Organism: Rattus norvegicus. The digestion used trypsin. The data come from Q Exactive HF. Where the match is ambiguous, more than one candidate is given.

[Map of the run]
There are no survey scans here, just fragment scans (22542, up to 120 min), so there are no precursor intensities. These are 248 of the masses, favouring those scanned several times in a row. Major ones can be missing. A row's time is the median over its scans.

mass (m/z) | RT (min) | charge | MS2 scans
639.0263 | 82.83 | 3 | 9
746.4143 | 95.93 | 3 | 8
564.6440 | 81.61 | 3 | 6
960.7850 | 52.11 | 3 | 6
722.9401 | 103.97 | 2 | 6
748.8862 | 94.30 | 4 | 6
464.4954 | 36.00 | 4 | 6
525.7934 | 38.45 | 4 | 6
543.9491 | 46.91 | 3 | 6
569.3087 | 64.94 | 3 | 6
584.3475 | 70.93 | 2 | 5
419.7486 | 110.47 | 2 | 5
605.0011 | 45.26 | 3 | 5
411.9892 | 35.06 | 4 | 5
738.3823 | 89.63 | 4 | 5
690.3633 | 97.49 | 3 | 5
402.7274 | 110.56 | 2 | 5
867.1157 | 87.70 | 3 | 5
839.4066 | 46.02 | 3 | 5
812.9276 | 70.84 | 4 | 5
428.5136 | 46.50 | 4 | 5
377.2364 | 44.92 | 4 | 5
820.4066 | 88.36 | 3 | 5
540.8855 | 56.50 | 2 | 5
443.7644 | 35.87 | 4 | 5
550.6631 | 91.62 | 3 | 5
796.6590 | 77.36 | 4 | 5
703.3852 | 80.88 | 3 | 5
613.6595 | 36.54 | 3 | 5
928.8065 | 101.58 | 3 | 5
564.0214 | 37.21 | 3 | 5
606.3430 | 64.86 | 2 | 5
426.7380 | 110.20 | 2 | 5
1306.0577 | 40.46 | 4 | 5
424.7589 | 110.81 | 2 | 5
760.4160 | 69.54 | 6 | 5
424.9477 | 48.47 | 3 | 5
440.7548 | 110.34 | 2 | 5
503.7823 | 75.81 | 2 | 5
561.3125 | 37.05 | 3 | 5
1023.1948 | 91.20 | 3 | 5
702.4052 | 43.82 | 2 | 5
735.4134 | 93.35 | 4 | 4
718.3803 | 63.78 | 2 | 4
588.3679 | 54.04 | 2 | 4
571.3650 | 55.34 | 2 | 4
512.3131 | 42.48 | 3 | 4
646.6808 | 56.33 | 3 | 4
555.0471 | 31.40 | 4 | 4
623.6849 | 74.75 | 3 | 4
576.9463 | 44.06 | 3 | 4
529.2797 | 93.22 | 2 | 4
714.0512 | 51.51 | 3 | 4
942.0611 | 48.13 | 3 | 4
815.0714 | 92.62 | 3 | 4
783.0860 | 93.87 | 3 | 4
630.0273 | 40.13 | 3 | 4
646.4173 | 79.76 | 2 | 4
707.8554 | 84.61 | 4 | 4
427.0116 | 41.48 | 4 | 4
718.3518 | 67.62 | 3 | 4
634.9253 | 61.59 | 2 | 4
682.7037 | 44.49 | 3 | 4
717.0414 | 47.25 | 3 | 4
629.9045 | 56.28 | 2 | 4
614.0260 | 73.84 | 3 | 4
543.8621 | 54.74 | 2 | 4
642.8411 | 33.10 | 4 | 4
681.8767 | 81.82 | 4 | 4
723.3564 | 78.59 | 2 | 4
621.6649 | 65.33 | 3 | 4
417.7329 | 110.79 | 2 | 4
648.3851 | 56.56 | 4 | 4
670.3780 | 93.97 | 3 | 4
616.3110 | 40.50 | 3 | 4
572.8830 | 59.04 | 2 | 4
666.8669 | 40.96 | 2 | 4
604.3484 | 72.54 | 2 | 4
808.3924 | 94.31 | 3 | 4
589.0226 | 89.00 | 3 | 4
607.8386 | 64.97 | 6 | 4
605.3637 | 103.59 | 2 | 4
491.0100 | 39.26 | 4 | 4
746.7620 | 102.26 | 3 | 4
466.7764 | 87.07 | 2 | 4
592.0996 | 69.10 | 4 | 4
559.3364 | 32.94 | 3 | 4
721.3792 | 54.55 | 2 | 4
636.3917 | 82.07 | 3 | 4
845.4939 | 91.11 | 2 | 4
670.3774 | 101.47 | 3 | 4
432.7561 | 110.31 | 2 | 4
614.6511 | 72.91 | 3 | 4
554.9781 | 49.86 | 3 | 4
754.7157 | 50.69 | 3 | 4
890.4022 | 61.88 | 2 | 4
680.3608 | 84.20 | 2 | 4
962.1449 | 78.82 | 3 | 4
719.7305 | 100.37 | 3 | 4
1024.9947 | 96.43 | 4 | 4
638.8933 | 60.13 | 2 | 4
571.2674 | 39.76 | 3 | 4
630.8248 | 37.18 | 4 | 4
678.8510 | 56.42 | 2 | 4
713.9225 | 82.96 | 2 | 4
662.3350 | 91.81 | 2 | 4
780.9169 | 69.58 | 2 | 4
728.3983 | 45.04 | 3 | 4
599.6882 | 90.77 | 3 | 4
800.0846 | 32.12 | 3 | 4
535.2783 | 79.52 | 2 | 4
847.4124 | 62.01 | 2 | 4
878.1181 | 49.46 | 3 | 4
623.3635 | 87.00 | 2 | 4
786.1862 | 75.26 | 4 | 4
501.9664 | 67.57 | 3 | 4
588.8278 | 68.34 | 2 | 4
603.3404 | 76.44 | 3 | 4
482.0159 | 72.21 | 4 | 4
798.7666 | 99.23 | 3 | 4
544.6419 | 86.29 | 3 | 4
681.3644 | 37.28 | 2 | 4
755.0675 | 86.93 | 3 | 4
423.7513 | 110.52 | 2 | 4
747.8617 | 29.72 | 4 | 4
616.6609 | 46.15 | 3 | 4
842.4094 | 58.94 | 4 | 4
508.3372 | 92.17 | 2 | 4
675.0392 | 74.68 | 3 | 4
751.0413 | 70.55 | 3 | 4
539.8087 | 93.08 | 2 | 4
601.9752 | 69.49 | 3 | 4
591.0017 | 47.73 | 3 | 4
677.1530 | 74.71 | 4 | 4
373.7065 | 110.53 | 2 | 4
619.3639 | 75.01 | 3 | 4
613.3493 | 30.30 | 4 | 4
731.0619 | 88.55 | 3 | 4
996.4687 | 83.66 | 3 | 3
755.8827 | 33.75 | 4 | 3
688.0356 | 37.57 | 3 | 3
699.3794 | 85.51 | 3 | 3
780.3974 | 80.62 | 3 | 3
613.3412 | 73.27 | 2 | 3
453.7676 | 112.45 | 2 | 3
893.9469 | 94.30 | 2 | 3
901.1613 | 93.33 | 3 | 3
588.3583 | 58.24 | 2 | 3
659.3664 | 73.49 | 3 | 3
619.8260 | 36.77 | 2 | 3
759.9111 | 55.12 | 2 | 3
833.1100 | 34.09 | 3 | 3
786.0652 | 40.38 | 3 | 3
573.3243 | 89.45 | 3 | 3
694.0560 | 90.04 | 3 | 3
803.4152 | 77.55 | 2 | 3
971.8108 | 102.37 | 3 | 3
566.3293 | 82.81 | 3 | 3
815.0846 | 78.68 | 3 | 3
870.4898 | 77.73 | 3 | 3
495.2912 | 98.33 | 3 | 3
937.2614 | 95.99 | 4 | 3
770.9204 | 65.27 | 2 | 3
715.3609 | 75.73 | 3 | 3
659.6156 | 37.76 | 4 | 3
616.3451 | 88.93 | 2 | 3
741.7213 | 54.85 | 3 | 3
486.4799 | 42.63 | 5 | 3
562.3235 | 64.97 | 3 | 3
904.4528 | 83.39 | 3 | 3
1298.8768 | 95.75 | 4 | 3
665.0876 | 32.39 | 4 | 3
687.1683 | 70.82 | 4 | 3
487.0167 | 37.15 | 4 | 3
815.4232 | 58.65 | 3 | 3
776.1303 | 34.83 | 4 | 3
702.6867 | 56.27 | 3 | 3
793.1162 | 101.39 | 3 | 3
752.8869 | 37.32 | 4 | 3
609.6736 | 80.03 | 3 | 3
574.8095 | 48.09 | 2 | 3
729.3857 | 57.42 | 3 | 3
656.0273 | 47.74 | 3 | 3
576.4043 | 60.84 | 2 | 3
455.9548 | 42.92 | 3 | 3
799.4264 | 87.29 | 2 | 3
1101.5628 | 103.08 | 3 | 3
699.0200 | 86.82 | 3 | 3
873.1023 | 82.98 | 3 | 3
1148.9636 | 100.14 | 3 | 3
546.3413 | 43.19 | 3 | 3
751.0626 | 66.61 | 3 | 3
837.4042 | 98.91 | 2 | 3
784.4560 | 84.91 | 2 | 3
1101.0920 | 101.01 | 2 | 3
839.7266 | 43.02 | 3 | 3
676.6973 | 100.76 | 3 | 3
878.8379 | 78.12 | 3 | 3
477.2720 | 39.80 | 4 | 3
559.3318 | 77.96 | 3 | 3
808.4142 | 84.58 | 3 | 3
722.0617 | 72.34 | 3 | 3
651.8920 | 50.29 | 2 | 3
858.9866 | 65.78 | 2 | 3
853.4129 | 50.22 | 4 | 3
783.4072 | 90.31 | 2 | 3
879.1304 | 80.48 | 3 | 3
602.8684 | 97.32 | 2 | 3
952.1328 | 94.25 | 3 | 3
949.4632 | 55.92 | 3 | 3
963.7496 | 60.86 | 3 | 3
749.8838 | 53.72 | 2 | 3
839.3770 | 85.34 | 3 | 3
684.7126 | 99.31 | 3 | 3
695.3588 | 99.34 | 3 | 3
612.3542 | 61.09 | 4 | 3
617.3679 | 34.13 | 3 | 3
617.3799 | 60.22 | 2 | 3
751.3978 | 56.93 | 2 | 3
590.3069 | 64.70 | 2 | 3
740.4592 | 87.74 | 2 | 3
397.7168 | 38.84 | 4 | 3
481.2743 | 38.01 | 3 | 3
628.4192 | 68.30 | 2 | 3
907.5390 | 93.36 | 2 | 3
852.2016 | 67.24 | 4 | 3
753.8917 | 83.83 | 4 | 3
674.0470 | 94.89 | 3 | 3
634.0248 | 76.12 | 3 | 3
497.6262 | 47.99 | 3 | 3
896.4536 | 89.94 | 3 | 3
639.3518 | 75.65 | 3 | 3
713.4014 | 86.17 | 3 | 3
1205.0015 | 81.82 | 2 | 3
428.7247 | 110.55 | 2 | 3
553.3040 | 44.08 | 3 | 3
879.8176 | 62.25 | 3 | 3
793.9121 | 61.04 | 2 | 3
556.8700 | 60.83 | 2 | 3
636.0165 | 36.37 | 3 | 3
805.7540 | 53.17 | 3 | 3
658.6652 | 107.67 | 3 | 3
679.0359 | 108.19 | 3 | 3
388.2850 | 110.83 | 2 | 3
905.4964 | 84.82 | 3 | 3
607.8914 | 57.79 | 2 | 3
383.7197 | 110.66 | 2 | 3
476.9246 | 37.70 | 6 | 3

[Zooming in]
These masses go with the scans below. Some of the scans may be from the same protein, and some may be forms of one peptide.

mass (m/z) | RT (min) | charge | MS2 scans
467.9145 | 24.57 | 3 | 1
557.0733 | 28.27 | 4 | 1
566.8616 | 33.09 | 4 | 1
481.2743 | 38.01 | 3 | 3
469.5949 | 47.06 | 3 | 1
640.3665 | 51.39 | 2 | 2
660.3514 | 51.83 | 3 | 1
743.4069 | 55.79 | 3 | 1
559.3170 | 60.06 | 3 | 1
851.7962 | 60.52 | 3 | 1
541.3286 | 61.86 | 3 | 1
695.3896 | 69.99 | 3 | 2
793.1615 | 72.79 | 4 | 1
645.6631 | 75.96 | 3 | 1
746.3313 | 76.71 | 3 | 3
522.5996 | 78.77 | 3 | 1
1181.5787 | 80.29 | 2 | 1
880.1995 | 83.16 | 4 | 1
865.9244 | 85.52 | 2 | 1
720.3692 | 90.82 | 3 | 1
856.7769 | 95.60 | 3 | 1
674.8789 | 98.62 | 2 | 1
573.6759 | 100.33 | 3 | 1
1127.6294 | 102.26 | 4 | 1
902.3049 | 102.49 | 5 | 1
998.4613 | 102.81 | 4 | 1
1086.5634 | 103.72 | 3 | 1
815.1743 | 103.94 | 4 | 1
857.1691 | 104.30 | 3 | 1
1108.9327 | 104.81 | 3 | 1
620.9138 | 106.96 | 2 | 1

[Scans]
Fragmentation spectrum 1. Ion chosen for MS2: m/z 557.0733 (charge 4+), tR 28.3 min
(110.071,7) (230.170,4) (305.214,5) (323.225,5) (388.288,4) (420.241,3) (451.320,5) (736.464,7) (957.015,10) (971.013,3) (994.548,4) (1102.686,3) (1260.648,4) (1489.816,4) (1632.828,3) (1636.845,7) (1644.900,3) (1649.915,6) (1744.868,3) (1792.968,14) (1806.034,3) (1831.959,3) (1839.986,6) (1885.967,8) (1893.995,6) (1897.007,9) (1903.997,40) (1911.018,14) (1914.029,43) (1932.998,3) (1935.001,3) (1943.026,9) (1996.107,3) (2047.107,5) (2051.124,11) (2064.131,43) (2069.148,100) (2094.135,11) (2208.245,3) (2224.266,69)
Matched peaks:
* 451.32 = y1
* 736.46 = y3
* 994.55 = y5
* 1260.65 = y7
* 1806.03 = y9
* 420.24 = b1
* 1102.69 = b4
* 1489.82 = b7
* 110.07 = H immonium
* 305.21 = cleaved tag
Rank 1: (tmtpro)-DK(tmtpro)LHEEEERK(tmtpro) [90%]

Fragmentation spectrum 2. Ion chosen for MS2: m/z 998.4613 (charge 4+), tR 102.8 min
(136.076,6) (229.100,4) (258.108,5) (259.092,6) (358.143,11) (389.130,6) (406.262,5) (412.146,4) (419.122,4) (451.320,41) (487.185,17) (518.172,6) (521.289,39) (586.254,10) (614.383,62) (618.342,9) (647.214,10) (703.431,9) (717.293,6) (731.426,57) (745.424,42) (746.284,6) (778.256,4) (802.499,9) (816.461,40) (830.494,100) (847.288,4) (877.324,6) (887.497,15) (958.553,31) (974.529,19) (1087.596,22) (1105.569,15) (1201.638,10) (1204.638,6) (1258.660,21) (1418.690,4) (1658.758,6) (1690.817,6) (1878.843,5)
Matched peaks:
* 451.32 = y1
* 614.38 = y2
* 745.42 = y3
* 816.46 = y4
* 887.50 = y5
* 974.53 = y6
* 1105.57 = y7
* 1204.64 = y8
* 1690.82 = y12
* 406.26 = b1
* 521.29 = b2
* 618.34 = b3
* 731.43 = b4
* 830.49 = b5
* 958.55 = b6
* 1087.60 = b7
* 1201.64 = b8
* 1258.66 = b9
* 1418.69 = b10
* 1658.76 = b12-18
* 1878.84 = b14-18
* 703.43 = a4
* 802.50 = a5
* 229.10 = int(PM)
* 258.11 = int(QE)
* 259.09 = int(EE)
* 358.14 = int(PME)
* 389.13 = int(MC(cam)P)
* 419.12 = int(C(cam)EE)
* 487.19 = int(PMEE)
* 518.17 = int(C(cam)PME)
* 586.25 = int(PMEEV)
* 717.29 = int(PMEEVM)
* 136.08 = Y immonium
Rank 1: (tmtpro)-TDPLVQENGC(cam)EEYGIMC(cam)PMEEVMSAAMYK(tmtpro) [99%]

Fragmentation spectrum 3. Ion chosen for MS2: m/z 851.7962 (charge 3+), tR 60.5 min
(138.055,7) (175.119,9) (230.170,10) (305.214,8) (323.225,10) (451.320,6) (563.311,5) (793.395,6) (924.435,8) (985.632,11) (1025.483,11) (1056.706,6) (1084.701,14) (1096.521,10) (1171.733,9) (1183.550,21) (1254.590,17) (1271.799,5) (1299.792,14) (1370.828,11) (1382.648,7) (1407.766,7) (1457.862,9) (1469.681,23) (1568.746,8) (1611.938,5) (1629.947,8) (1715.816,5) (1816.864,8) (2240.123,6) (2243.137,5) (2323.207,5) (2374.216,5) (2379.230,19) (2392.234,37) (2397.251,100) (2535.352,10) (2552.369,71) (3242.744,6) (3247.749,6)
Matched peaks:
* 175.12 = y1
* 793.40 = y6
* 924.44 = y7
* 1025.48 = y8
* 1096.52 = y9
* 1183.55 = y10
* 1254.59 = y11
* 1382.65 = y12
* 1469.68 = y13
* 1568.75 = y14
* 1715.82 = y15
* 1816.86 = y16
* 985.63 = b3
* 1084.70 = b4
* 1171.73 = b5
* 1299.79 = b6
* 1370.83 = b7
* 1457.86 = b8
* 1629.95 = b10
* 1611.94 = b10-18
* 1056.71 = a4
* 1271.80 = a6
* 305.21 = cleaved tag
Rank 1: (tmtpro)-K(tmtpro)TFVSQASATMQQYAQR [99%]

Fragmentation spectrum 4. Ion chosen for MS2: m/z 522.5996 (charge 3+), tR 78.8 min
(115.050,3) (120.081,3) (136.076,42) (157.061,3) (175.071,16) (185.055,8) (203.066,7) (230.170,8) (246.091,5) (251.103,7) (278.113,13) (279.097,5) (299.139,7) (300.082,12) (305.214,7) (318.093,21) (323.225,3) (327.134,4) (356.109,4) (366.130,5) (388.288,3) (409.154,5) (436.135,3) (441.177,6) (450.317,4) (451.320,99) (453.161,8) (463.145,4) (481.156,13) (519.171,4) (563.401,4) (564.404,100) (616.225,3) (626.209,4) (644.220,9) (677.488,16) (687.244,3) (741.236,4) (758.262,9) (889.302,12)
Matched peaks:
* 451.32 = y1
* 564.40 = y2
* 677.49 = y3
* 203.07 = b2
* 318.09 = b3
* 481.16 = b4
* 644.22 = b5
* 758.26 = b6
* 889.30 = b7
* 185.06 = b2-18
* 300.08 = b3-18
* 463.15 = b4-18
* 626.21 = b5-18
* 741.24 = b6-17
* 175.07 = a2
* 453.16 = a4
* 616.23 = a5
* 246.09 = int(NM)
* 251.10 = int(DY-28)
* 278.11 = int(YN)
* 279.10 = int(DY)
* 299.14 = int(YY-28)
* 327.13 = int(YY)
* 366.13 = int(SDY)
* 409.15 = int(YNM)
* 441.18 = int(YYN)
* 136.08 = Y immonium
* 305.21 = cleaved tag
Rank 1: DSDYYNMLLK(tmtpro) [99%]

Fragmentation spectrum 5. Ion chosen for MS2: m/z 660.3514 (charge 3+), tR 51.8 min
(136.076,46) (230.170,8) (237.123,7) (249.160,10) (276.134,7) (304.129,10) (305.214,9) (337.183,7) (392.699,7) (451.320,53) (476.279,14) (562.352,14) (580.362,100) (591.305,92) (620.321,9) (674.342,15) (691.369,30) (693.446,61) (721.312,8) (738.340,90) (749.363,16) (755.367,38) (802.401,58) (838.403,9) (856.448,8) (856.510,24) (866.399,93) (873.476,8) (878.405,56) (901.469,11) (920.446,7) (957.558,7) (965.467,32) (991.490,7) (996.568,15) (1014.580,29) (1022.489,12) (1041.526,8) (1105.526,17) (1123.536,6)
Matched peaks:
* 451.32 = y1
* 580.36 = y2
* 693.45 = y3
* 856.51 = y4
* 957.56 = y5
* 1014.58 = y6
* 476.28 = b2
* 591.31 = b3
* 738.34 = b4
* 866.40 = b5
* 965.47 = b6
* 1022.49 = b7
* 1123.54 = b8
* 562.35 = y2-18
* 996.57 = y6-18
* 674.34 = b4-64
* 721.31 = b4-17
* 802.40 = b5-64
* 901.47 = b6-64
* 1105.53 = b8-18
* 838.40 = a5
* 136.08 = Y immonium
* 305.21 = cleaved tag
Rank 1: (tmtpro)-GNDM(ox)QVGTYIEK(tmtpro) [99%]

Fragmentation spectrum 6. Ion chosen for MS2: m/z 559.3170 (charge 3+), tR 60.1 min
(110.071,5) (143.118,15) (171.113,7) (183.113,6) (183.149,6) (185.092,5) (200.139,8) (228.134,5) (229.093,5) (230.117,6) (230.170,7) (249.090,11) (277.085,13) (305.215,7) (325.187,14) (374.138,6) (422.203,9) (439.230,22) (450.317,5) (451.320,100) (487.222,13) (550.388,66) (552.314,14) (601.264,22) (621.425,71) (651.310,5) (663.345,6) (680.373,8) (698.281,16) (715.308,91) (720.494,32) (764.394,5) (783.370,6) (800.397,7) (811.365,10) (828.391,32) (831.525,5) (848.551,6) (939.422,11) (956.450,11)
Matched peaks:
* 451.32 = y1
* 550.39 = y2
* 621.43 = y3
* 720.49 = y4
* 848.55 = y5
* 277.09 = b2
* 374.14 = b3
* 487.22 = b4
* 601.26 = b5
* 715.31 = b6
* 828.39 = b7
* 956.45 = b8
* 831.53 = y5-17
* 651.31 = b6-64
* 698.28 = b6-17
* 764.39 = b7-64
* 811.37 = b7-17
* 939.42 = b8-17
* 249.09 = a2
* 800.40 = a7
* 143.12 = int(VA-28)
* 171.11 = int(VA)
* 200.14 = int(LN-28)
* 228.13 = int(LN)
* 229.09 = int(NN)
* 325.19 = int(PLN)
* 439.23 = int(PLNN)
* 552.31 = int(PLNNL)
* 680.37 = int(PLNNLQ)
* 305.22 = cleaved tag
Rank 1: M(ox)EPLNNLQVAVK(tmtpro) [99%]

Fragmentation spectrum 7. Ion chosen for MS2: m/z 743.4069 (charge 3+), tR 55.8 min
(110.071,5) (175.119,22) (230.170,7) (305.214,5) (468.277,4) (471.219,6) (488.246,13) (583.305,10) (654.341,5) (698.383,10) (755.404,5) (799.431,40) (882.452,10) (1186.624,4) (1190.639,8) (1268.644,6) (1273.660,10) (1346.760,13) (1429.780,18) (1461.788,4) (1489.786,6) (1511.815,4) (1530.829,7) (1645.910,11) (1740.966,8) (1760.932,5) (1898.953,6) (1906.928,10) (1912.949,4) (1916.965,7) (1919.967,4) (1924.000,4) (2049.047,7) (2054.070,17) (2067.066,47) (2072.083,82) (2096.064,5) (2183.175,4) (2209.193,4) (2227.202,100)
Matched peaks:
* 175.12 = y1
* 488.25 = y4
* 698.38 = y6
* 799.43 = y7
* 1346.76 = y9
* 1461.79 = y10
* 1645.91 = y12
* 1760.93 = y13
* 468.28 = b1
* 583.31 = b2
* 654.34 = b3
* 882.45 = b5
* 1429.78 = b7
* 1530.83 = b8
* 1740.97 = b10
* 471.22 = y4-17
* 305.21 = cleaved tag
Rank 1: (tmtpro)-YDAIDK(tmtpro)DTPIPTDR [99%]

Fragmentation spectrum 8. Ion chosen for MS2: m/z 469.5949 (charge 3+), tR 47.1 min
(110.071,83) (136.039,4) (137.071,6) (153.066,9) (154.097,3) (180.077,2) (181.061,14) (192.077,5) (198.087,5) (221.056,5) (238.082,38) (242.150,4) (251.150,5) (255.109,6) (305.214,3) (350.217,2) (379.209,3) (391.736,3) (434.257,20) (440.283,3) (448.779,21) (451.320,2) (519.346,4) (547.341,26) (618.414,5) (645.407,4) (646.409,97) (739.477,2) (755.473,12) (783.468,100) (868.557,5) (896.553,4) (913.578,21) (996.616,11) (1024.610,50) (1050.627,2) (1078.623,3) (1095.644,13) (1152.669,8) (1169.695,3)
Matched peaks: none
Rank 1: unidentified

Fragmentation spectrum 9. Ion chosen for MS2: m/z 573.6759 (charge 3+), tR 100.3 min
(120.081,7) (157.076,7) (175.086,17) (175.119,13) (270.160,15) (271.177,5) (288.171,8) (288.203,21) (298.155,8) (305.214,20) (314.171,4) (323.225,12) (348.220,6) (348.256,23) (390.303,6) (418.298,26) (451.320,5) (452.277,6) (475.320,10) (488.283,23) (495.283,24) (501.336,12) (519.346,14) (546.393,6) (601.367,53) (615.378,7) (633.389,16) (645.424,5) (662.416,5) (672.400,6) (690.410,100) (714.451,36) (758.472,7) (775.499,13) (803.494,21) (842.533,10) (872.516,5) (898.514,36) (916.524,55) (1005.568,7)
Matched peaks:
* 175.12 = y1
* 288.20 = y2
* 488.28 = y4
* 601.37 = y5
* 714.45 = y6
* 916.52 = y7
* 418.30 = b1
* 519.35 = b2
* 633.39 = b3
* 690.41 = b4
* 803.49 = b5
* 1005.57 = b6
* 271.18 = y2-17
* 898.51 = y7-18
* 501.34 = b2-18
* 615.38 = b3-18
* 672.40 = b4-18
* 390.30 = a1
* 662.42 = a4
* 775.50 = a5
* 314.17 = int(LAE)
* 305.21 = cleaved tag
Rank 1: (tmtpro)-LTNGIW(ox)ILAELR [90%]

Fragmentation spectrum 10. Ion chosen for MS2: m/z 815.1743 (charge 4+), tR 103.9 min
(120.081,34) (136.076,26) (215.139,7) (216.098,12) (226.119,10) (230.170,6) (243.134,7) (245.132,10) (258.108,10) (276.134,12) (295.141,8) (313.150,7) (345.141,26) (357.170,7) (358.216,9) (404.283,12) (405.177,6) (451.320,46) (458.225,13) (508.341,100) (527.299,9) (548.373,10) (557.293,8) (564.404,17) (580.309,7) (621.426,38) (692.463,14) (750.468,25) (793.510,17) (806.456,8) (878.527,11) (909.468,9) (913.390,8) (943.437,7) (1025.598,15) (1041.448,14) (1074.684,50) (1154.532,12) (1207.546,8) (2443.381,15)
Matched peaks:
* 451.32 = y1
* 508.34 = y2
* 621.43 = y3
* 750.47 = y4
* 878.53 = y5
* 1025.60 = y6
* 216.10 = b2
* 345.14 = b3
* 458.23 = b4
* 557.29 = b5
* 943.44 = b8
* 1207.55 = b10
* 215.14 = int(TL)
* 226.12 = int(PQ)
* 243.13 = int(EI)
* 258.11 = int(EQ)
* 276.13 = int(FQ)
* 295.14 = int(PQS-18)
* 313.15 = int(PQS)
* 405.18 = int(FQE)
* 120.08 = F immonium
* 136.08 = Y immonium
Rank 1: TNEIVEEQYTPQSLATLESVFQELGK(tmtpro) [90%]

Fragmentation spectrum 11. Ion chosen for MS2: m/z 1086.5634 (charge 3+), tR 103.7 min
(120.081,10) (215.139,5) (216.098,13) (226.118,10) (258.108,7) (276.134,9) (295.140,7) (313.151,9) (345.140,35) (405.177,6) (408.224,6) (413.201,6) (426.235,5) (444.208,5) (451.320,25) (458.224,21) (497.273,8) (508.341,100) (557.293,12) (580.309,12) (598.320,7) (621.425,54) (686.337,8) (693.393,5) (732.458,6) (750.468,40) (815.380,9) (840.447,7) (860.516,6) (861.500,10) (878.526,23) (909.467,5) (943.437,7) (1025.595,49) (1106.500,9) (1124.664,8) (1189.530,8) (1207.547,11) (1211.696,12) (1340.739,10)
The same neutral mass as scan 10, in a different charge state and at about the same time. Recurring here: scan 10's b8, b10, y1, y2, y3, y4, y5 and y6.
Matched peaks:
* 451.32 = y1
* 508.34 = y2
* 621.43 = y3
* 750.47 = y4
* 878.53 = y5
* 1025.60 = y6
* 1124.66 = y7
* 1211.70 = y8
* 1340.74 = y9
* 216.10 = b2
* 345.14 = b3
* 458.22 = b4
* 557.29 = b5
* 686.34 = b6
* 815.38 = b7
* 943.44 = b8
* 1106.50 = b9
* 1207.55 = b10
* 732.46 = y4-18
* 860.52 = y5-18
* 861.50 = y5-17
* 1189.53 = b10-18
* 215.14 = int(TL)
* 226.12 = int(PQ)
* 258.11 = int(EQ)
* 276.13 = int(FQ)
* 295.14 = int(PQS-18)
* 313.15 = int(PQS)
* 405.18 = int(FQE)
* 426.24 = int(PQSL)
* 497.27 = int(PQSLA)
* 598.32 = int(PQSLAT)
* 120.08 = F immonium
Rank 1: TNEIVEEQYTPQSLATLESVFQELGK(tmtpro) [99%]

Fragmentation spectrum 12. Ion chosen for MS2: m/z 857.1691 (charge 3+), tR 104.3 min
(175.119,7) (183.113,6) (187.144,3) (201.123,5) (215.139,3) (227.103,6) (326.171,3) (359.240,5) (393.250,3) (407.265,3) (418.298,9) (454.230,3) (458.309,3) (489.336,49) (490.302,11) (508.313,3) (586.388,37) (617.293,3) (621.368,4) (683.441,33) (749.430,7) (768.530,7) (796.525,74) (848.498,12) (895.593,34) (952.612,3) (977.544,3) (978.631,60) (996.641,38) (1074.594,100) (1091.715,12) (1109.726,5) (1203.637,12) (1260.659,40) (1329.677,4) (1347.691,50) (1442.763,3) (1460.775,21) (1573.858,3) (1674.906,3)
Matched peaks:
* 175.12 = y1
* 359.24 = y3
* 458.31 = y4
* 621.37 = y5
* 749.43 = y6
* 848.50 = y7
* 977.54 = y8
* 1074.59 = y9
* 1203.64 = y10
* 1260.66 = y11
* 1347.69 = y12
* 1460.78 = y13
* 1573.86 = y14
* 1674.91 = y15
* 418.30 = b1
* 489.34 = b2
* 586.39 = b3
* 683.44 = b4
* 796.53 = b5
* 895.59 = b6
* 996.64 = b7
* 1109.73 = b8
* 1329.68 = y12-18
* 1442.76 = y13-18
* 978.63 = b7-18
* 1091.72 = b8-18
* 768.53 = a5
* 183.11 = int(VT-18)
* 187.14 = int(TL-28)
* 201.12 = int(VT)
* 215.14 = int(TL)
* 227.10 = int(EP)
* 326.17 = int(PEV)
* 407.27 = int(PPLV)
* 454.23 = int(PEVQ)
* 508.31 = int(PPLVT)
* 617.29 = int(PEVQY)
Rank 1: (tmtpro)-LAPPLVTLLSGEPEVQYVALR [99%]

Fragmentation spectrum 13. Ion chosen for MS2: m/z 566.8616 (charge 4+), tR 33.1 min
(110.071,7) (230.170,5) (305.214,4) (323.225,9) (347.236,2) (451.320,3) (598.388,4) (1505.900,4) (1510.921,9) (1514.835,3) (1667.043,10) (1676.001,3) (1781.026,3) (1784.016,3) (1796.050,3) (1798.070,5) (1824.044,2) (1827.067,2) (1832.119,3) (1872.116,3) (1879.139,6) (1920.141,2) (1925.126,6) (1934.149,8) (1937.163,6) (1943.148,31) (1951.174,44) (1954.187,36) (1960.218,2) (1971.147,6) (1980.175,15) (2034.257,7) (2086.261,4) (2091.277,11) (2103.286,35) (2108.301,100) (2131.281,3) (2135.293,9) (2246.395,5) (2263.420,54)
Matched peaks:
* 451.32 = y1
* 598.39 = y2
* 1667.04 = b6
* 305.21 = cleaved tag
Rank 1: (tmtpro)-K(tmtpro)K(tmtpro)RPEDFK(tmtpro) [90%]

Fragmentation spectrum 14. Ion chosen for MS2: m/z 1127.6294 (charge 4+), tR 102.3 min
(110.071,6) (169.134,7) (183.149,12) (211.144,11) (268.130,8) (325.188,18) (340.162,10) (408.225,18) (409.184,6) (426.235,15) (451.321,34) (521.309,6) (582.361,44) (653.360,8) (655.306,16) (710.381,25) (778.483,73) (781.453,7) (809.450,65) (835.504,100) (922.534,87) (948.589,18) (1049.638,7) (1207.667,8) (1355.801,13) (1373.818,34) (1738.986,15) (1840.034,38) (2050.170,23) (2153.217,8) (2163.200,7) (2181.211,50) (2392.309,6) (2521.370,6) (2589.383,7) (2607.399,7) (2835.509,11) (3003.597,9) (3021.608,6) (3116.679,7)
Matched peaks:
* 451.32 = y1
* 582.36 = y2
* 778.48 = y4
* 835.50 = y5
* 948.59 = y6
* 1049.64 = y7
* 1373.82 = y10
* 653.36 = b3
* 710.38 = b4
* 809.45 = b5
* 922.53 = b6
* 1207.67 = b9
* 1738.99 = b14
* 1840.03 = b15
* 2050.17 = b17
* 2181.21 = b18
* 2392.31 = b20
* 2607.40 = b22
* 2835.51 = b24
* 3021.61 = b26
* 1355.80 = y10-18
* 2163.20 = b18-18
* 2589.38 = b22-18
* 3003.60 = b26-18
* 3116.68 = b27-18
* 781.45 = a5
* 2153.22 = a18
* 183.15 = int(IP-28)
* 211.14 = int(IP)
* 325.19 = int(PLN)
* 340.16 = int(PNQ)
* 426.24 = int(PLNT)
* 655.31 = int(PNQSID)
* 110.07 = H immonium
Rank 1: (tmtpro)-NSFGVIPSTPLAIHTPLMPNQSIDVSLPLNTLGPVMK(tmtpro) [99%]

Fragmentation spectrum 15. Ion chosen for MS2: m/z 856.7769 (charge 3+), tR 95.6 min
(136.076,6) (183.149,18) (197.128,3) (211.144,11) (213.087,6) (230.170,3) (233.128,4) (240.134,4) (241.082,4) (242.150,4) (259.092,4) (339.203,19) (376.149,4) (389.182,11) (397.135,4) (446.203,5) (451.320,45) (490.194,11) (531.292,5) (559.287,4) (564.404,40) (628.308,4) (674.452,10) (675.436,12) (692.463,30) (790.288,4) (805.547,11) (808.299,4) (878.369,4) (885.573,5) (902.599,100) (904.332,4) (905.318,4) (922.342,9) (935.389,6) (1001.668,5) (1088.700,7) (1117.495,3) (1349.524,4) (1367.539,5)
Matched peaks:
* 451.32 = y1
* 564.40 = y2
* 692.46 = y3
* 805.55 = y4
* 902.60 = y5
* 1001.67 = y6
* 1088.70 = y7
* 259.09 = b2
* 808.30 = b7
* 922.34 = b8
* 1367.54 = b12
* 674.45 = y3-18
* 675.44 = y3-17
* 885.57 = y5-17
* 241.08 = b2-18
* 790.29 = b7-18
* 904.33 = b8-18
* 905.32 = b8-17
* 1349.52 = b12-18
* 183.15 = int(PL-28)
* 197.13 = int(VP)
* 211.14 = int(PL)
* 213.09 = int(PD)
* 242.15 = int(LQ)
* 339.20 = int(PLQ)
* 376.15 = int(PDY)
* 389.18 = int(PYQ)
* 446.20 = int(PYQG)
* 490.19 = int(PDYN)
* 559.29 = int(PYQGI)
* 136.08 = Y immonium
Rank 1: EESSPDYNPYQGISVPLQLK(tmtpro) [99%]

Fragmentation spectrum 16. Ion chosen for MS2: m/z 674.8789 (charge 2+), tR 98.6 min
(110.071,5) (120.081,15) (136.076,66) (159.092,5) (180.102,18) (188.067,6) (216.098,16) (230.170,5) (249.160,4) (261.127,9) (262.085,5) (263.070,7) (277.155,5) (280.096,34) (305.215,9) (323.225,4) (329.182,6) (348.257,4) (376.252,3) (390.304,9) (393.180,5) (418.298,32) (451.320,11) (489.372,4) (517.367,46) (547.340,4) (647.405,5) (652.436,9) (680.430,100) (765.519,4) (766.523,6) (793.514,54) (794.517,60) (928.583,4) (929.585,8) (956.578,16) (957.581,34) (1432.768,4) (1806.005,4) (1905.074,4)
Matched peaks:
* 280.10 = y2
* 393.18 = y3
* 418.30 = b1
* 517.37 = b2
* 680.43 = b3
* 793.51 = b4
* 956.58 = b5
* 216.10 = y2-64
* 262.09 = y2-18
* 263.07 = y2-17
* 329.18 = y3-64
* 390.30 = a1
* 489.37 = a2
* 652.44 = a3
* 765.52 = a4
* 928.58 = a5
* 249.16 = int(YL-28)
* 261.13 = int(LM(ox))
* 277.16 = int(YL)
* 136.08 = Y immonium
* 305.22 = cleaved tag
Rank 1: (tmtpro)-LVYLYLM(ox)N [99%]

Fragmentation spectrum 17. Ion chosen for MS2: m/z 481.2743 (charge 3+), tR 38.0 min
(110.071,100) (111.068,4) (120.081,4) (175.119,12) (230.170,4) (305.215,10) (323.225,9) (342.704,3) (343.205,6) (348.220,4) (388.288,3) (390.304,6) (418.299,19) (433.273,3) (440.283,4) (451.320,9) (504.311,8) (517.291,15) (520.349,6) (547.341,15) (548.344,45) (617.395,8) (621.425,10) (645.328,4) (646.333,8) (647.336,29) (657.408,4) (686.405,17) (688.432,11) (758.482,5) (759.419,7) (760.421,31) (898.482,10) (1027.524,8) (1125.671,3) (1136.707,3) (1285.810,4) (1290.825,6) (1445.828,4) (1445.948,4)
Matched peaks:
* 175.12 = y1
* 645.33 = y5
* 418.30 = b1
* 547.34 = b2
* 342.70 = b3^2
* 390.30 = a1
* 110.07 = H immonium
* 305.22 = cleaved tag
Rank 1: (tmtpro)-LEHLENQVR [98%]

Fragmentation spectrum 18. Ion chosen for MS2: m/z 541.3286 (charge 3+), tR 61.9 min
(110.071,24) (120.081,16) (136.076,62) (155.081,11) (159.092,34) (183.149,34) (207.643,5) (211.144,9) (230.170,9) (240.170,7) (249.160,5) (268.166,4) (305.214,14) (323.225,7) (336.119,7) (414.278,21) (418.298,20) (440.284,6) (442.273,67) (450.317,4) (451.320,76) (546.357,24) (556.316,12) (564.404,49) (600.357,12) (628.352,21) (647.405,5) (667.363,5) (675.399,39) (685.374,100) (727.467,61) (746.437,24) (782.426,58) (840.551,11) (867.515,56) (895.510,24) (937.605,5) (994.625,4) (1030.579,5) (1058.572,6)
Matched peaks:
* 451.32 = y1
* 564.40 = y2
* 727.47 = y3
* 840.55 = y4
* 937.61 = y5
* 994.63 = y6
* 442.27 = b1
* 628.35 = b2
* 685.37 = b3
* 782.43 = b4
* 895.51 = b5
* 1058.57 = b6
* 667.36 = b3-18
* 414.28 = a1
* 600.36 = a2
* 867.52 = a5
* 1030.58 = a6
* 155.08 = int(GP)
* 183.15 = int(PI-28)
* 211.14 = int(PI)
* 268.17 = int(GPI)
* 110.07 = H immonium
* 136.08 = Y immonium
* 159.09 = W immonium
* 305.21 = cleaved tag
Rank 1: (tmtpro)-HWGPIYIK(tmtpro) [99%]

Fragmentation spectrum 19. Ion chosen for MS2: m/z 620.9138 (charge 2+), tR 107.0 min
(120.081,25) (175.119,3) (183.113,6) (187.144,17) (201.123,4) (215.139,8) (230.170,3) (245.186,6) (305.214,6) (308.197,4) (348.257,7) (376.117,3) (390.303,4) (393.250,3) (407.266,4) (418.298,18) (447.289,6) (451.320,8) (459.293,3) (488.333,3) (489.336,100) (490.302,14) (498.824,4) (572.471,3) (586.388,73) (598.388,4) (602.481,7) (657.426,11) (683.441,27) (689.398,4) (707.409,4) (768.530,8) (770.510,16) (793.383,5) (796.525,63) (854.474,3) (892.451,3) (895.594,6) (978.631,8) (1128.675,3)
Relative to scan 12, the neutral mass is about 1328.67 Da lighter. Shared peaks include scan 12's b1, b2, b3, b4, b5 and b6. Moved by the same mass: that scan's y14 to 245.19 (y2 here).
Matched peaks:
* 245.19 = y2
* 418.30 = b1
* 489.34 = b2
* 586.39 = b3
* 683.44 = b4
* 796.53 = b5
* 895.59 = b6
* 978.63 = b7-18
* 390.30 = a1
* 768.53 = a5
* 183.11 = int(VT-18)
* 187.14 = int(TL-28)
* 201.12 = int(VT)
* 215.14 = int(TL)
* 308.20 = int(PPL)
* 407.27 = int(PPLV)
* 305.21 = cleaved tag
Rank 1: (tmtpro)-LAPPLVTLL [99%]

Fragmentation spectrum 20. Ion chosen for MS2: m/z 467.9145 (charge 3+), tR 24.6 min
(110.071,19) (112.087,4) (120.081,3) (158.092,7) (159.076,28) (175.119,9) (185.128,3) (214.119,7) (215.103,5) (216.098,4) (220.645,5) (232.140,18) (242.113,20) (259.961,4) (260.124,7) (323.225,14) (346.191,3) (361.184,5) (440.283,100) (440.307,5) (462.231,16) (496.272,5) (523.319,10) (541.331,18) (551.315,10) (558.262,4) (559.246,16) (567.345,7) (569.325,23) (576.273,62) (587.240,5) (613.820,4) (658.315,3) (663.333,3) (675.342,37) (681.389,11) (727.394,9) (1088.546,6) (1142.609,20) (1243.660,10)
Matched peaks:
* 175.12 = y1
* 232.14 = y2
* 361.18 = y3
* 462.23 = y4
* 576.27 = y5
* 675.34 = y6
* 727.39 = b4
* 158.09 = y1-17
* 558.26 = y5-18
* 559.25 = y5-17
* 658.32 = y6-17
* 112.09 = R-17 immonium
Rank 1: (tmtpro)-SATYVNTEGR [99%]

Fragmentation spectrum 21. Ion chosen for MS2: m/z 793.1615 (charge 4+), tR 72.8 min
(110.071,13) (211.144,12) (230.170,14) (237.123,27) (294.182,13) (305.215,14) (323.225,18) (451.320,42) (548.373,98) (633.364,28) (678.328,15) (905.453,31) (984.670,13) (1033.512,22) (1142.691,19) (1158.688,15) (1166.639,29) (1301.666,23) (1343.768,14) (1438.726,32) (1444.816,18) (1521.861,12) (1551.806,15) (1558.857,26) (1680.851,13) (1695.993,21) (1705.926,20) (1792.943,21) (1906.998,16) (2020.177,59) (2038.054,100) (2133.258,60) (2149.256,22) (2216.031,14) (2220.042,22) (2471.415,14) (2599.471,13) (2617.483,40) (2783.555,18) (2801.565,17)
Matched peaks:
* 451.32 = y1
* 984.67 = y3
* 1343.77 = y6
* 1444.82 = y7
* 1558.86 = y8
* 1705.93 = y9
* 1792.94 = y10
* 1907.00 = y11
* 237.12 = a2
* 305.22 = cleaved tag
Rank 1: TYNTDVPLVLM(ox)NSFNTDEDTK(tmtpro)K(tmtpro) [75%] / TYNTDVP(ox)LVLMNSFNTDEDTK(tmtpro)K(tmtpro) [10%]

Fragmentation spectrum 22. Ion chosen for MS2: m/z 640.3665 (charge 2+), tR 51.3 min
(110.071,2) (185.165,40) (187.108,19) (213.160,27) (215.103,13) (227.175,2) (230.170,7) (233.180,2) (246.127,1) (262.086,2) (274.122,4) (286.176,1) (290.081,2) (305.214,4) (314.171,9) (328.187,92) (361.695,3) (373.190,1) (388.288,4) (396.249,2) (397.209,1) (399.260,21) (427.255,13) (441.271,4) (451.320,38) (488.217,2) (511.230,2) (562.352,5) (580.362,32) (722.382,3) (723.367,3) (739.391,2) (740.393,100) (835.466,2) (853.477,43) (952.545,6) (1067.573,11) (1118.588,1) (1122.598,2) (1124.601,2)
Matched peaks:
* 451.32 = y1
* 580.36 = y2
* 740.39 = y3
* 853.48 = y4
* 952.55 = y5
* 1067.57 = y6
* 213.16 = b2
* 328.19 = b3
* 427.26 = b4
* 562.35 = y2-18
* 722.38 = y3-18
* 723.37 = y3-17
* 835.47 = y4-18
* 185.17 = a2
* 399.26 = a4
* 187.11 = int(VD-28)
* 215.10 = int(VD)
* 246.13 = int(IC(cam)-28)
* 262.09 = int(C(cam)E-28)
* 274.12 = int(IC(cam))
* 290.08 = int(C(cam)E)
* 314.17 = int(VDV)
* 373.19 = int(VIC(cam))
* 488.22 = int(DVIC(cam))
* 305.21 = cleaved tag
Rank 1: LVDVIC(cam)EK(tmtpro) [99%]

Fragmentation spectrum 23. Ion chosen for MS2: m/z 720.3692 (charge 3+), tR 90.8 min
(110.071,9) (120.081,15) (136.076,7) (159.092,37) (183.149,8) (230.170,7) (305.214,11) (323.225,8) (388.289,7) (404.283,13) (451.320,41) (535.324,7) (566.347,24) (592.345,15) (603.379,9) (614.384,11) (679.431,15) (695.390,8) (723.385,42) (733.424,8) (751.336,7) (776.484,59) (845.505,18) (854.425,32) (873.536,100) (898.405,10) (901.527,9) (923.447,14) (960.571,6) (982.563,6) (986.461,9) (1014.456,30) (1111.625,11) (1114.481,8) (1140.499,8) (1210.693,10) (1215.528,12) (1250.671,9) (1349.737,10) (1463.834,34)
Matched peaks:
* 751.34 = y6
* 898.41 = y7
* 1114.48 = y9
* 1215.53 = y10
* 603.38 = b3
* 845.51 = b5
* 120.08 = F immonium
* 305.21 = cleaved tag
Rank 1: (tmtpro)-QVAELVTSEFFEQGDR [85%] / (tmtpro)-VQAELVTSEFFEQGDR [5%]

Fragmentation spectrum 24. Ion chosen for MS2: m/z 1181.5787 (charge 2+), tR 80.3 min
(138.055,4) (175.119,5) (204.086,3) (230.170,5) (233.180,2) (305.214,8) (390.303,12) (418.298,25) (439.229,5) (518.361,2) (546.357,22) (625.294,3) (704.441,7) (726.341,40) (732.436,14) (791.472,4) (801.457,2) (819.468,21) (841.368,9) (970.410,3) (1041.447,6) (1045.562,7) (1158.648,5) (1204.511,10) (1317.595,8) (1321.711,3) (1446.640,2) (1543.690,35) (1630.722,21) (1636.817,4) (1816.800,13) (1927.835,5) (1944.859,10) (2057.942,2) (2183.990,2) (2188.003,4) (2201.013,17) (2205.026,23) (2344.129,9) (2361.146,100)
Matched peaks:
* 175.12 = y1
* 439.23 = y3
* 625.29 = y5
* 726.34 = y6
* 841.37 = y7
* 970.41 = y8
* 1041.45 = y9
* 1204.51 = y10
* 1317.60 = y11
* 1446.64 = y12
* 1543.69 = y13
* 1630.72 = y14
* 1816.80 = y15
* 1944.86 = y16
* 418.30 = b1
* 546.36 = b2
* 732.44 = b3
* 819.47 = b4
* 1045.56 = b6
* 1158.65 = b7
* 1321.71 = b8
* 1636.82 = b11
* 1927.84 = y16-17
* 801.46 = b4-18
* 390.30 = a1
* 518.36 = a2
* 704.44 = a3
* 791.47 = a4
* 305.21 = cleaved tag
Rank 1: (tmtpro)-IQWSPEIYAEDTGEYTR [99%]

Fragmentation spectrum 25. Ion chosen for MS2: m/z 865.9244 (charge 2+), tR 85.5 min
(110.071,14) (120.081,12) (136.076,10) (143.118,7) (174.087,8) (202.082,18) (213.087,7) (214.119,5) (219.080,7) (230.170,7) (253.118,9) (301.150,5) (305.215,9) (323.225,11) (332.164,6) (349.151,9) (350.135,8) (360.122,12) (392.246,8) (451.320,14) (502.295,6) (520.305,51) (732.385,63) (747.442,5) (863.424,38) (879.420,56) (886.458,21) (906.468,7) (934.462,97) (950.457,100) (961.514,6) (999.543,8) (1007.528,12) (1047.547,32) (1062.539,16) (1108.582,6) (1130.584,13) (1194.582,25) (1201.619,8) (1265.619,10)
Matched peaks:
* 253.12 = y2
* 392.25 = b1
* 520.31 = b2
* 732.39 = b4
* 863.42 = b5
* 934.46 = b6
* 1047.55 = b7
* 1194.58 = b8
* 1265.62 = b9
* 349.15 = y3-18
* 350.14 = y3-17
* 502.30 = b2-18
* 1130.58 = b8-64
* 1201.62 = b9-64
* 906.47 = a6
* 174.09 = int(NS-28)
* 202.08 = int(NS)
* 213.09 = int(PD)
* 214.12 = int(VN)
* 219.08 = int(M(ox)A)
* 301.15 = int(VNS)
* 332.16 = int(AIM(ox))
* 120.08 = F immonium
* 305.22 = cleaved tag
Rank 1: (tmtpro)-SQPDMAIM(ox)AVNSF [99%]

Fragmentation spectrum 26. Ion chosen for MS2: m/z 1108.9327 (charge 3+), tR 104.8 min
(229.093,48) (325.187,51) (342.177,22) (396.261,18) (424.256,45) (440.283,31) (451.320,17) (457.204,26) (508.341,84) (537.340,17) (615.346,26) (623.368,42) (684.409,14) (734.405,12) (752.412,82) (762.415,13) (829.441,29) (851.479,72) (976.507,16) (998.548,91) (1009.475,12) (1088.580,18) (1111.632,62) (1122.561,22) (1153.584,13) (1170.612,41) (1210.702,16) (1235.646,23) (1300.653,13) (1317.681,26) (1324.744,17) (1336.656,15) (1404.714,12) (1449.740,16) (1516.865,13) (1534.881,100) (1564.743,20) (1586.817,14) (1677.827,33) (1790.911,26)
Matched peaks:
* 451.32 = y1
* 508.34 = y2
* 623.37 = y3
* 752.41 = y4
* 851.48 = y5
* 998.55 = y6
* 1111.63 = y7
* 1210.70 = y8
* 1324.74 = y9
* 1534.88 = y11
* 1170.61 = b7
* 1317.68 = b8
* 1404.71 = b9
* 1564.74 = b10
* 1677.83 = b11
* 1790.91 = b12
* 734.41 = y4-18
* 1516.87 = y11-18
* 1153.58 = b7-17
* 1300.65 = b8-17
* 325.19 = int(PLN)
* 424.26 = int(PLNV)
* 537.34 = int(PLNVL)
* 684.41 = int(PLNVLF)
Rank 1: (tmtpro)-NNIDVFYFSC(cam)LIPLNVLFVEDGK(tmtpro) [99%]

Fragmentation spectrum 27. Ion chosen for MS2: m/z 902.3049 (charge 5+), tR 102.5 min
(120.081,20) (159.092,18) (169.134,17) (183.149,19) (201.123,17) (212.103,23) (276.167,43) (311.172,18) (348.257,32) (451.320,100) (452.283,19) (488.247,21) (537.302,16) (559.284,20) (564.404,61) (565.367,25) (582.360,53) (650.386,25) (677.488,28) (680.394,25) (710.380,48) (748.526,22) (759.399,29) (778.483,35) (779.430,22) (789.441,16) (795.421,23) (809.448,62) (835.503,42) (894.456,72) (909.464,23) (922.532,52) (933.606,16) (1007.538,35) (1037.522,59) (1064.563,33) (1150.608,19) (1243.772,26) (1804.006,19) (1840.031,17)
The same neutral mass as scan 14, in a different charge state and at about the same time. Recurring here: that scan's b4, b5, b6, b15, y1, y2, y4 and y5.
Matched peaks:
* 451.32 = y1
* 582.36 = y2
* 778.48 = y4
* 835.50 = y5
* 710.38 = b4
* 809.45 = b5
* 922.53 = b6
* 1840.03 = b15
* 120.08 = F immonium
Rank 1: (tmtpro)-NSFGVIPSTPLAIHTPLMPNQSIDVSLPLNTLGPVMK(tmtpro) [60%]

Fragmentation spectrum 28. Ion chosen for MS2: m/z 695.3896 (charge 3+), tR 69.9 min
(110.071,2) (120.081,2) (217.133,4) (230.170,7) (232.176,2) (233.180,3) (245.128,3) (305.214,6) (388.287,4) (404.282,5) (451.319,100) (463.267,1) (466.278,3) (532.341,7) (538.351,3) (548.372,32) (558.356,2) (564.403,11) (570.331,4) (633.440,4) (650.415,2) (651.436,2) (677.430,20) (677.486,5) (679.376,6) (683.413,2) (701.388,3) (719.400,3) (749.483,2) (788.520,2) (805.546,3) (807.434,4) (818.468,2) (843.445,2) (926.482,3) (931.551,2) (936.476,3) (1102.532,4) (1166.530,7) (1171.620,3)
Matched peaks:
* 451.32 = y1
* 564.40 = y2
* 677.49 = y3
* 805.55 = y4
* 404.28 = b1
* 532.34 = b2
* 679.38 = b3
* 807.43 = b4
* 936.48 = b5
* 1166.53 = b7
* 788.52 = y4-17
* 1102.53 = b7-64
* 305.21 = cleaved tag
Rank 1: (tmtpro)-VQM(ox)QEDDIQLLK(tmtpro) [99%]

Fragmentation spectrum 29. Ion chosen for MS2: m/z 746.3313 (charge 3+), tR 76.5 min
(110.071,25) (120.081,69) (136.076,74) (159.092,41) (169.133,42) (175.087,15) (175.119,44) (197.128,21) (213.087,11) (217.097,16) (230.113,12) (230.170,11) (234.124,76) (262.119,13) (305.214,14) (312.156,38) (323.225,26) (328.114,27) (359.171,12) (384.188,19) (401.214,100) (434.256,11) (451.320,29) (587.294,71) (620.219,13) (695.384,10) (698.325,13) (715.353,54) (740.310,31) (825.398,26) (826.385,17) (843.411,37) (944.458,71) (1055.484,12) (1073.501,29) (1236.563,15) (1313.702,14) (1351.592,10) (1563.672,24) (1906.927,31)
Matched peaks:
* 175.12 = y1
* 401.21 = y3
* 587.29 = y4
* 715.35 = y5
* 843.41 = y6
* 944.46 = y7
* 1073.50 = y8
* 1236.56 = y9
* 1351.59 = y10
* 1563.67 = y12
* 262.12 = b2
* 359.17 = b3
* 384.19 = y3-17
* 698.33 = y5-17
* 825.40 = y6-18
* 826.39 = y6-17
* 1055.48 = y8-18
* 234.12 = a2
* 169.13 = int(PV-28)
* 197.13 = int(PV)
* 213.09 = int(PD)
* 230.11 = int(TQ)
* 312.16 = int(PVD)
* 328.11 = int(PDD)
* 620.22 = int(PDDYE)
* 120.08 = F immonium
* 136.08 = Y immonium
* 159.09 = W immonium
Rank 1: NFPVDTPDDYETQQWPER [99%]

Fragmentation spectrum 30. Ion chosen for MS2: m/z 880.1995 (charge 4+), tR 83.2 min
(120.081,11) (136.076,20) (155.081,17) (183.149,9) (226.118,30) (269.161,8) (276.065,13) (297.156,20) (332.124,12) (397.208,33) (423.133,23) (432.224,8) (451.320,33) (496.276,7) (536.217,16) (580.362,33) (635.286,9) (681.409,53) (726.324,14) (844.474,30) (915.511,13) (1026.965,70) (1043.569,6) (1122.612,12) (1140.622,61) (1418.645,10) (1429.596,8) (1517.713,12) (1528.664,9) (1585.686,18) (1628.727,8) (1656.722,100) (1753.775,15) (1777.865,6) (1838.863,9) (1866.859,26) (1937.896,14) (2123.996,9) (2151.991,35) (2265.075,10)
Matched peaks:
* 451.32 = y1
* 580.36 = y2
* 681.41 = y3
* 844.47 = y4
* 915.51 = y5
* 1043.57 = y7
* 1140.62 = y8
* 276.07 = b2
* 423.13 = b3
* 536.22 = b4
* 635.29 = b5
* 1429.60 = b12
* 1528.66 = b13
* 1585.69 = b14
* 1656.72 = b15
* 1753.78 = b16
* 1866.86 = b17
* 1937.90 = b18
* 1026.97 = b19^2
* 2151.99 = b20
* 2265.08 = b21
* 1122.61 = y8-18
* 1628.73 = a15
* 1838.86 = a17
* 2124.00 = a20
* 155.08 = int(PG)
* 226.12 = int(GAP)
* 297.16 = int(PGAA)
* 397.21 = int(PIAD)
* 496.28 = int(PIADV)
* 120.08 = F immonium
* 136.08 = Y immonium
Rank 1: DC(cam)FIVYQGHHGDVGAPIADVILPGAAYTEK(tmtpro) [99%]

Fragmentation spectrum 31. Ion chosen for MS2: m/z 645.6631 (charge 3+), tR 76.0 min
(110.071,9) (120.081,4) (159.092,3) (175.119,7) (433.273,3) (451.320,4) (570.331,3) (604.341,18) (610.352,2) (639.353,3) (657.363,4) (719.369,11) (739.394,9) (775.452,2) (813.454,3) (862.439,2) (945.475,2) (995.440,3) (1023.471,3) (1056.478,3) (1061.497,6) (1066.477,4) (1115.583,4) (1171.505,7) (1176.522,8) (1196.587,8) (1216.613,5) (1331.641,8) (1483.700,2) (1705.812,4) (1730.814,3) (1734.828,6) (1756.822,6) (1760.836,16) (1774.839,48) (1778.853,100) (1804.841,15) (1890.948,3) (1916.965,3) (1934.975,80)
Matched peaks:
* 175.12 = y1
* 604.34 = y6
* 719.37 = y7
* 1196.59 = y12
* 1483.70 = y15
* 610.35 = b3
* 739.39 = b4
* 1216.61 = b9
* 1331.64 = b10
* 995.44 = y10-17
* 1066.48 = y11-17
* 1934.98 = precursor
* 120.08 = F immonium
Rank 1: (tmtpro)-FASEIAGVDDLGTTGR plus a sodium ion in place of a proton (+21.982 Da), site not determined [40%]

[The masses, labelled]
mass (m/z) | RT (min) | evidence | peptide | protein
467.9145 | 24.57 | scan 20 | (tmtpro)-SATYVNTEGR | Ndufs1
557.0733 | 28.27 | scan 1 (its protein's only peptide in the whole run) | (tmtpro)-DK(tmtpro)LHEEEERK(tmtpro) | Jmy (rests on one peptide)
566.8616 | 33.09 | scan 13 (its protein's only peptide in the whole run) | (tmtpro)-K(tmtpro)K(tmtpro)RPEDFK(tmtpro) | Pdpk1 (rests on one peptide)
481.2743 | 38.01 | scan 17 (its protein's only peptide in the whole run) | (tmtpro)-LEHLENQVR | Bri3bp (rests on one peptide)
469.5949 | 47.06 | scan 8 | not assigned | -
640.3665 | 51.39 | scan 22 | LVDVIC(cam)EK(tmtpro) | Rab3a
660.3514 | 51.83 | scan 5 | (tmtpro)-GNDM(ox)QVGTYIEK(tmtpro) | Ndufs1
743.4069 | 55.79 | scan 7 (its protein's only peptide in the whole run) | (tmtpro)-YDAIDK(tmtpro)DTPIPTDR | Tbck (rests on one peptide)
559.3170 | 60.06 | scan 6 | M(ox)EPLNNLQVAVK(tmtpro) | Ap2b1 (or a close relative)
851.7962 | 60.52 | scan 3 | (tmtpro)-K(tmtpro)TFVSQASATMQQYAQR | Oxr1
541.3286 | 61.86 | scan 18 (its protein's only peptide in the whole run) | (tmtpro)-HWGPIYIK(tmtpro) | Ston2 (rests on one peptide)
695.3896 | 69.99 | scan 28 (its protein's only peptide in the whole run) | (tmtpro)-VQM(ox)QEDDIQLLK(tmtpro) | Eml1 (rests on one peptide)
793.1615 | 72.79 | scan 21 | TYNTDVPLVLM(ox)NSFNTDEDTK(tmtpro)K(tmtpro) (site uncertain) | Ugp2
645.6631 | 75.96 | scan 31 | (tmtpro)-FASEIAGVDDLGTTGR plus a sodium ion in place of a proton (+21.982 Da), site not determined (only a guess) | Ndufs1, if the peptide is right
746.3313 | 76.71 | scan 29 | NFPVDTPDDYETQQWPER | Scg2
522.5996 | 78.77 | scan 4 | DSDYYNMLLK(tmtpro) | Ap2b1
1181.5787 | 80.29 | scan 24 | (tmtpro)-IQWSPEIYAEDTGEYTR | Oxr1
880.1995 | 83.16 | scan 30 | DC(cam)FIVYQGHHGDVGAPIADVILPGAAYTEK(tmtpro) | Ndufs1
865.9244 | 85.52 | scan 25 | (tmtpro)-SQPDMAIM(ox)AVNSF | Ap2b1
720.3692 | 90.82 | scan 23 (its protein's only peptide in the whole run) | (tmtpro)-QVAELVTSEFFEQGDR | Pde11a (rests on one peptide)
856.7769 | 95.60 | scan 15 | EESSPDYNPYQGISVPLQLK(tmtpro) | Scg2
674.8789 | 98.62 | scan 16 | (tmtpro)-LVYLYLM(ox)N | Ap2b1 (or a close relative)
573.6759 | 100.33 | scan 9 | (tmtpro)-LTNGIW(ox)ILAELR | Ap2b1
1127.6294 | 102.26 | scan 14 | (tmtpro)-NSFGVIPSTPLAIHTPLMPNQSIDVSLPLNTLGPVMK(tmtpro) | Ap2b1
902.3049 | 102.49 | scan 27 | (tmtpro)-NSFGVIPSTPLAIHTPLMPNQSIDVSLPLNTLGPVMK(tmtpro) (uncertain) | Ap2b1, if the peptide is right
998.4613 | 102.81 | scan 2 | (tmtpro)-TDPLVQENGC(cam)EEYGIMC(cam)PMEEVMSAAMYK(tmtpro) | Oxr1
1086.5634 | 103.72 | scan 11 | TNEIVEEQYTPQSLATLESVFQELGK(tmtpro) | Scg2
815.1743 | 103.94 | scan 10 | TNEIVEEQYTPQSLATLESVFQELGK(tmtpro) | Scg2
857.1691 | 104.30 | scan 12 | (tmtpro)-LAPPLVTLLSGEPEVQYVALR | Ap2b1
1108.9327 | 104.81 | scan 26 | (tmtpro)-NNIDVFYFSC(cam)LIPLNVLFVEDGK(tmtpro) | Ap2b1
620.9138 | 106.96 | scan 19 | (tmtpro)-LAPPLVTLL | Ap2b1 (or a close relative)

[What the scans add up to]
- Scans 2, 3 and 24: 3 peptides of Oxidation resistance protein 1 (Oxr1, Q4V8B0). These scans cover residues 240-268, 561-577 and 600-616 of its 839 residues.
- Scans 4, 6, 9, 12, 14, 16, 19, 25 and 26: 9 peptides of AP-2 complex subunit beta (Ap2b1, P62944). These scans cover residues 68-75, 79-91, 273-282, 284-304, 760-831 and 893-904 of its 937 residues. 3 of the peptides could also come from a close relative. Scan 27 may belong here too.
- Scans 5, 20 and 30: 3 peptides of NADH-ubiquinone oxidoreductase 75 kDa subunit, mitochondrial (Ndufs1, Q66HF1). These scans cover residues 201-212 and 563-602 of its 727 residues. Scan 31 may belong here too.
- Scans 10, 11, 15 and 29: 3 peptides of Secretogranin-2 (Scg2, P10362). These scans cover residues 72-91, 144-161 and 184-209 of its 619 residues.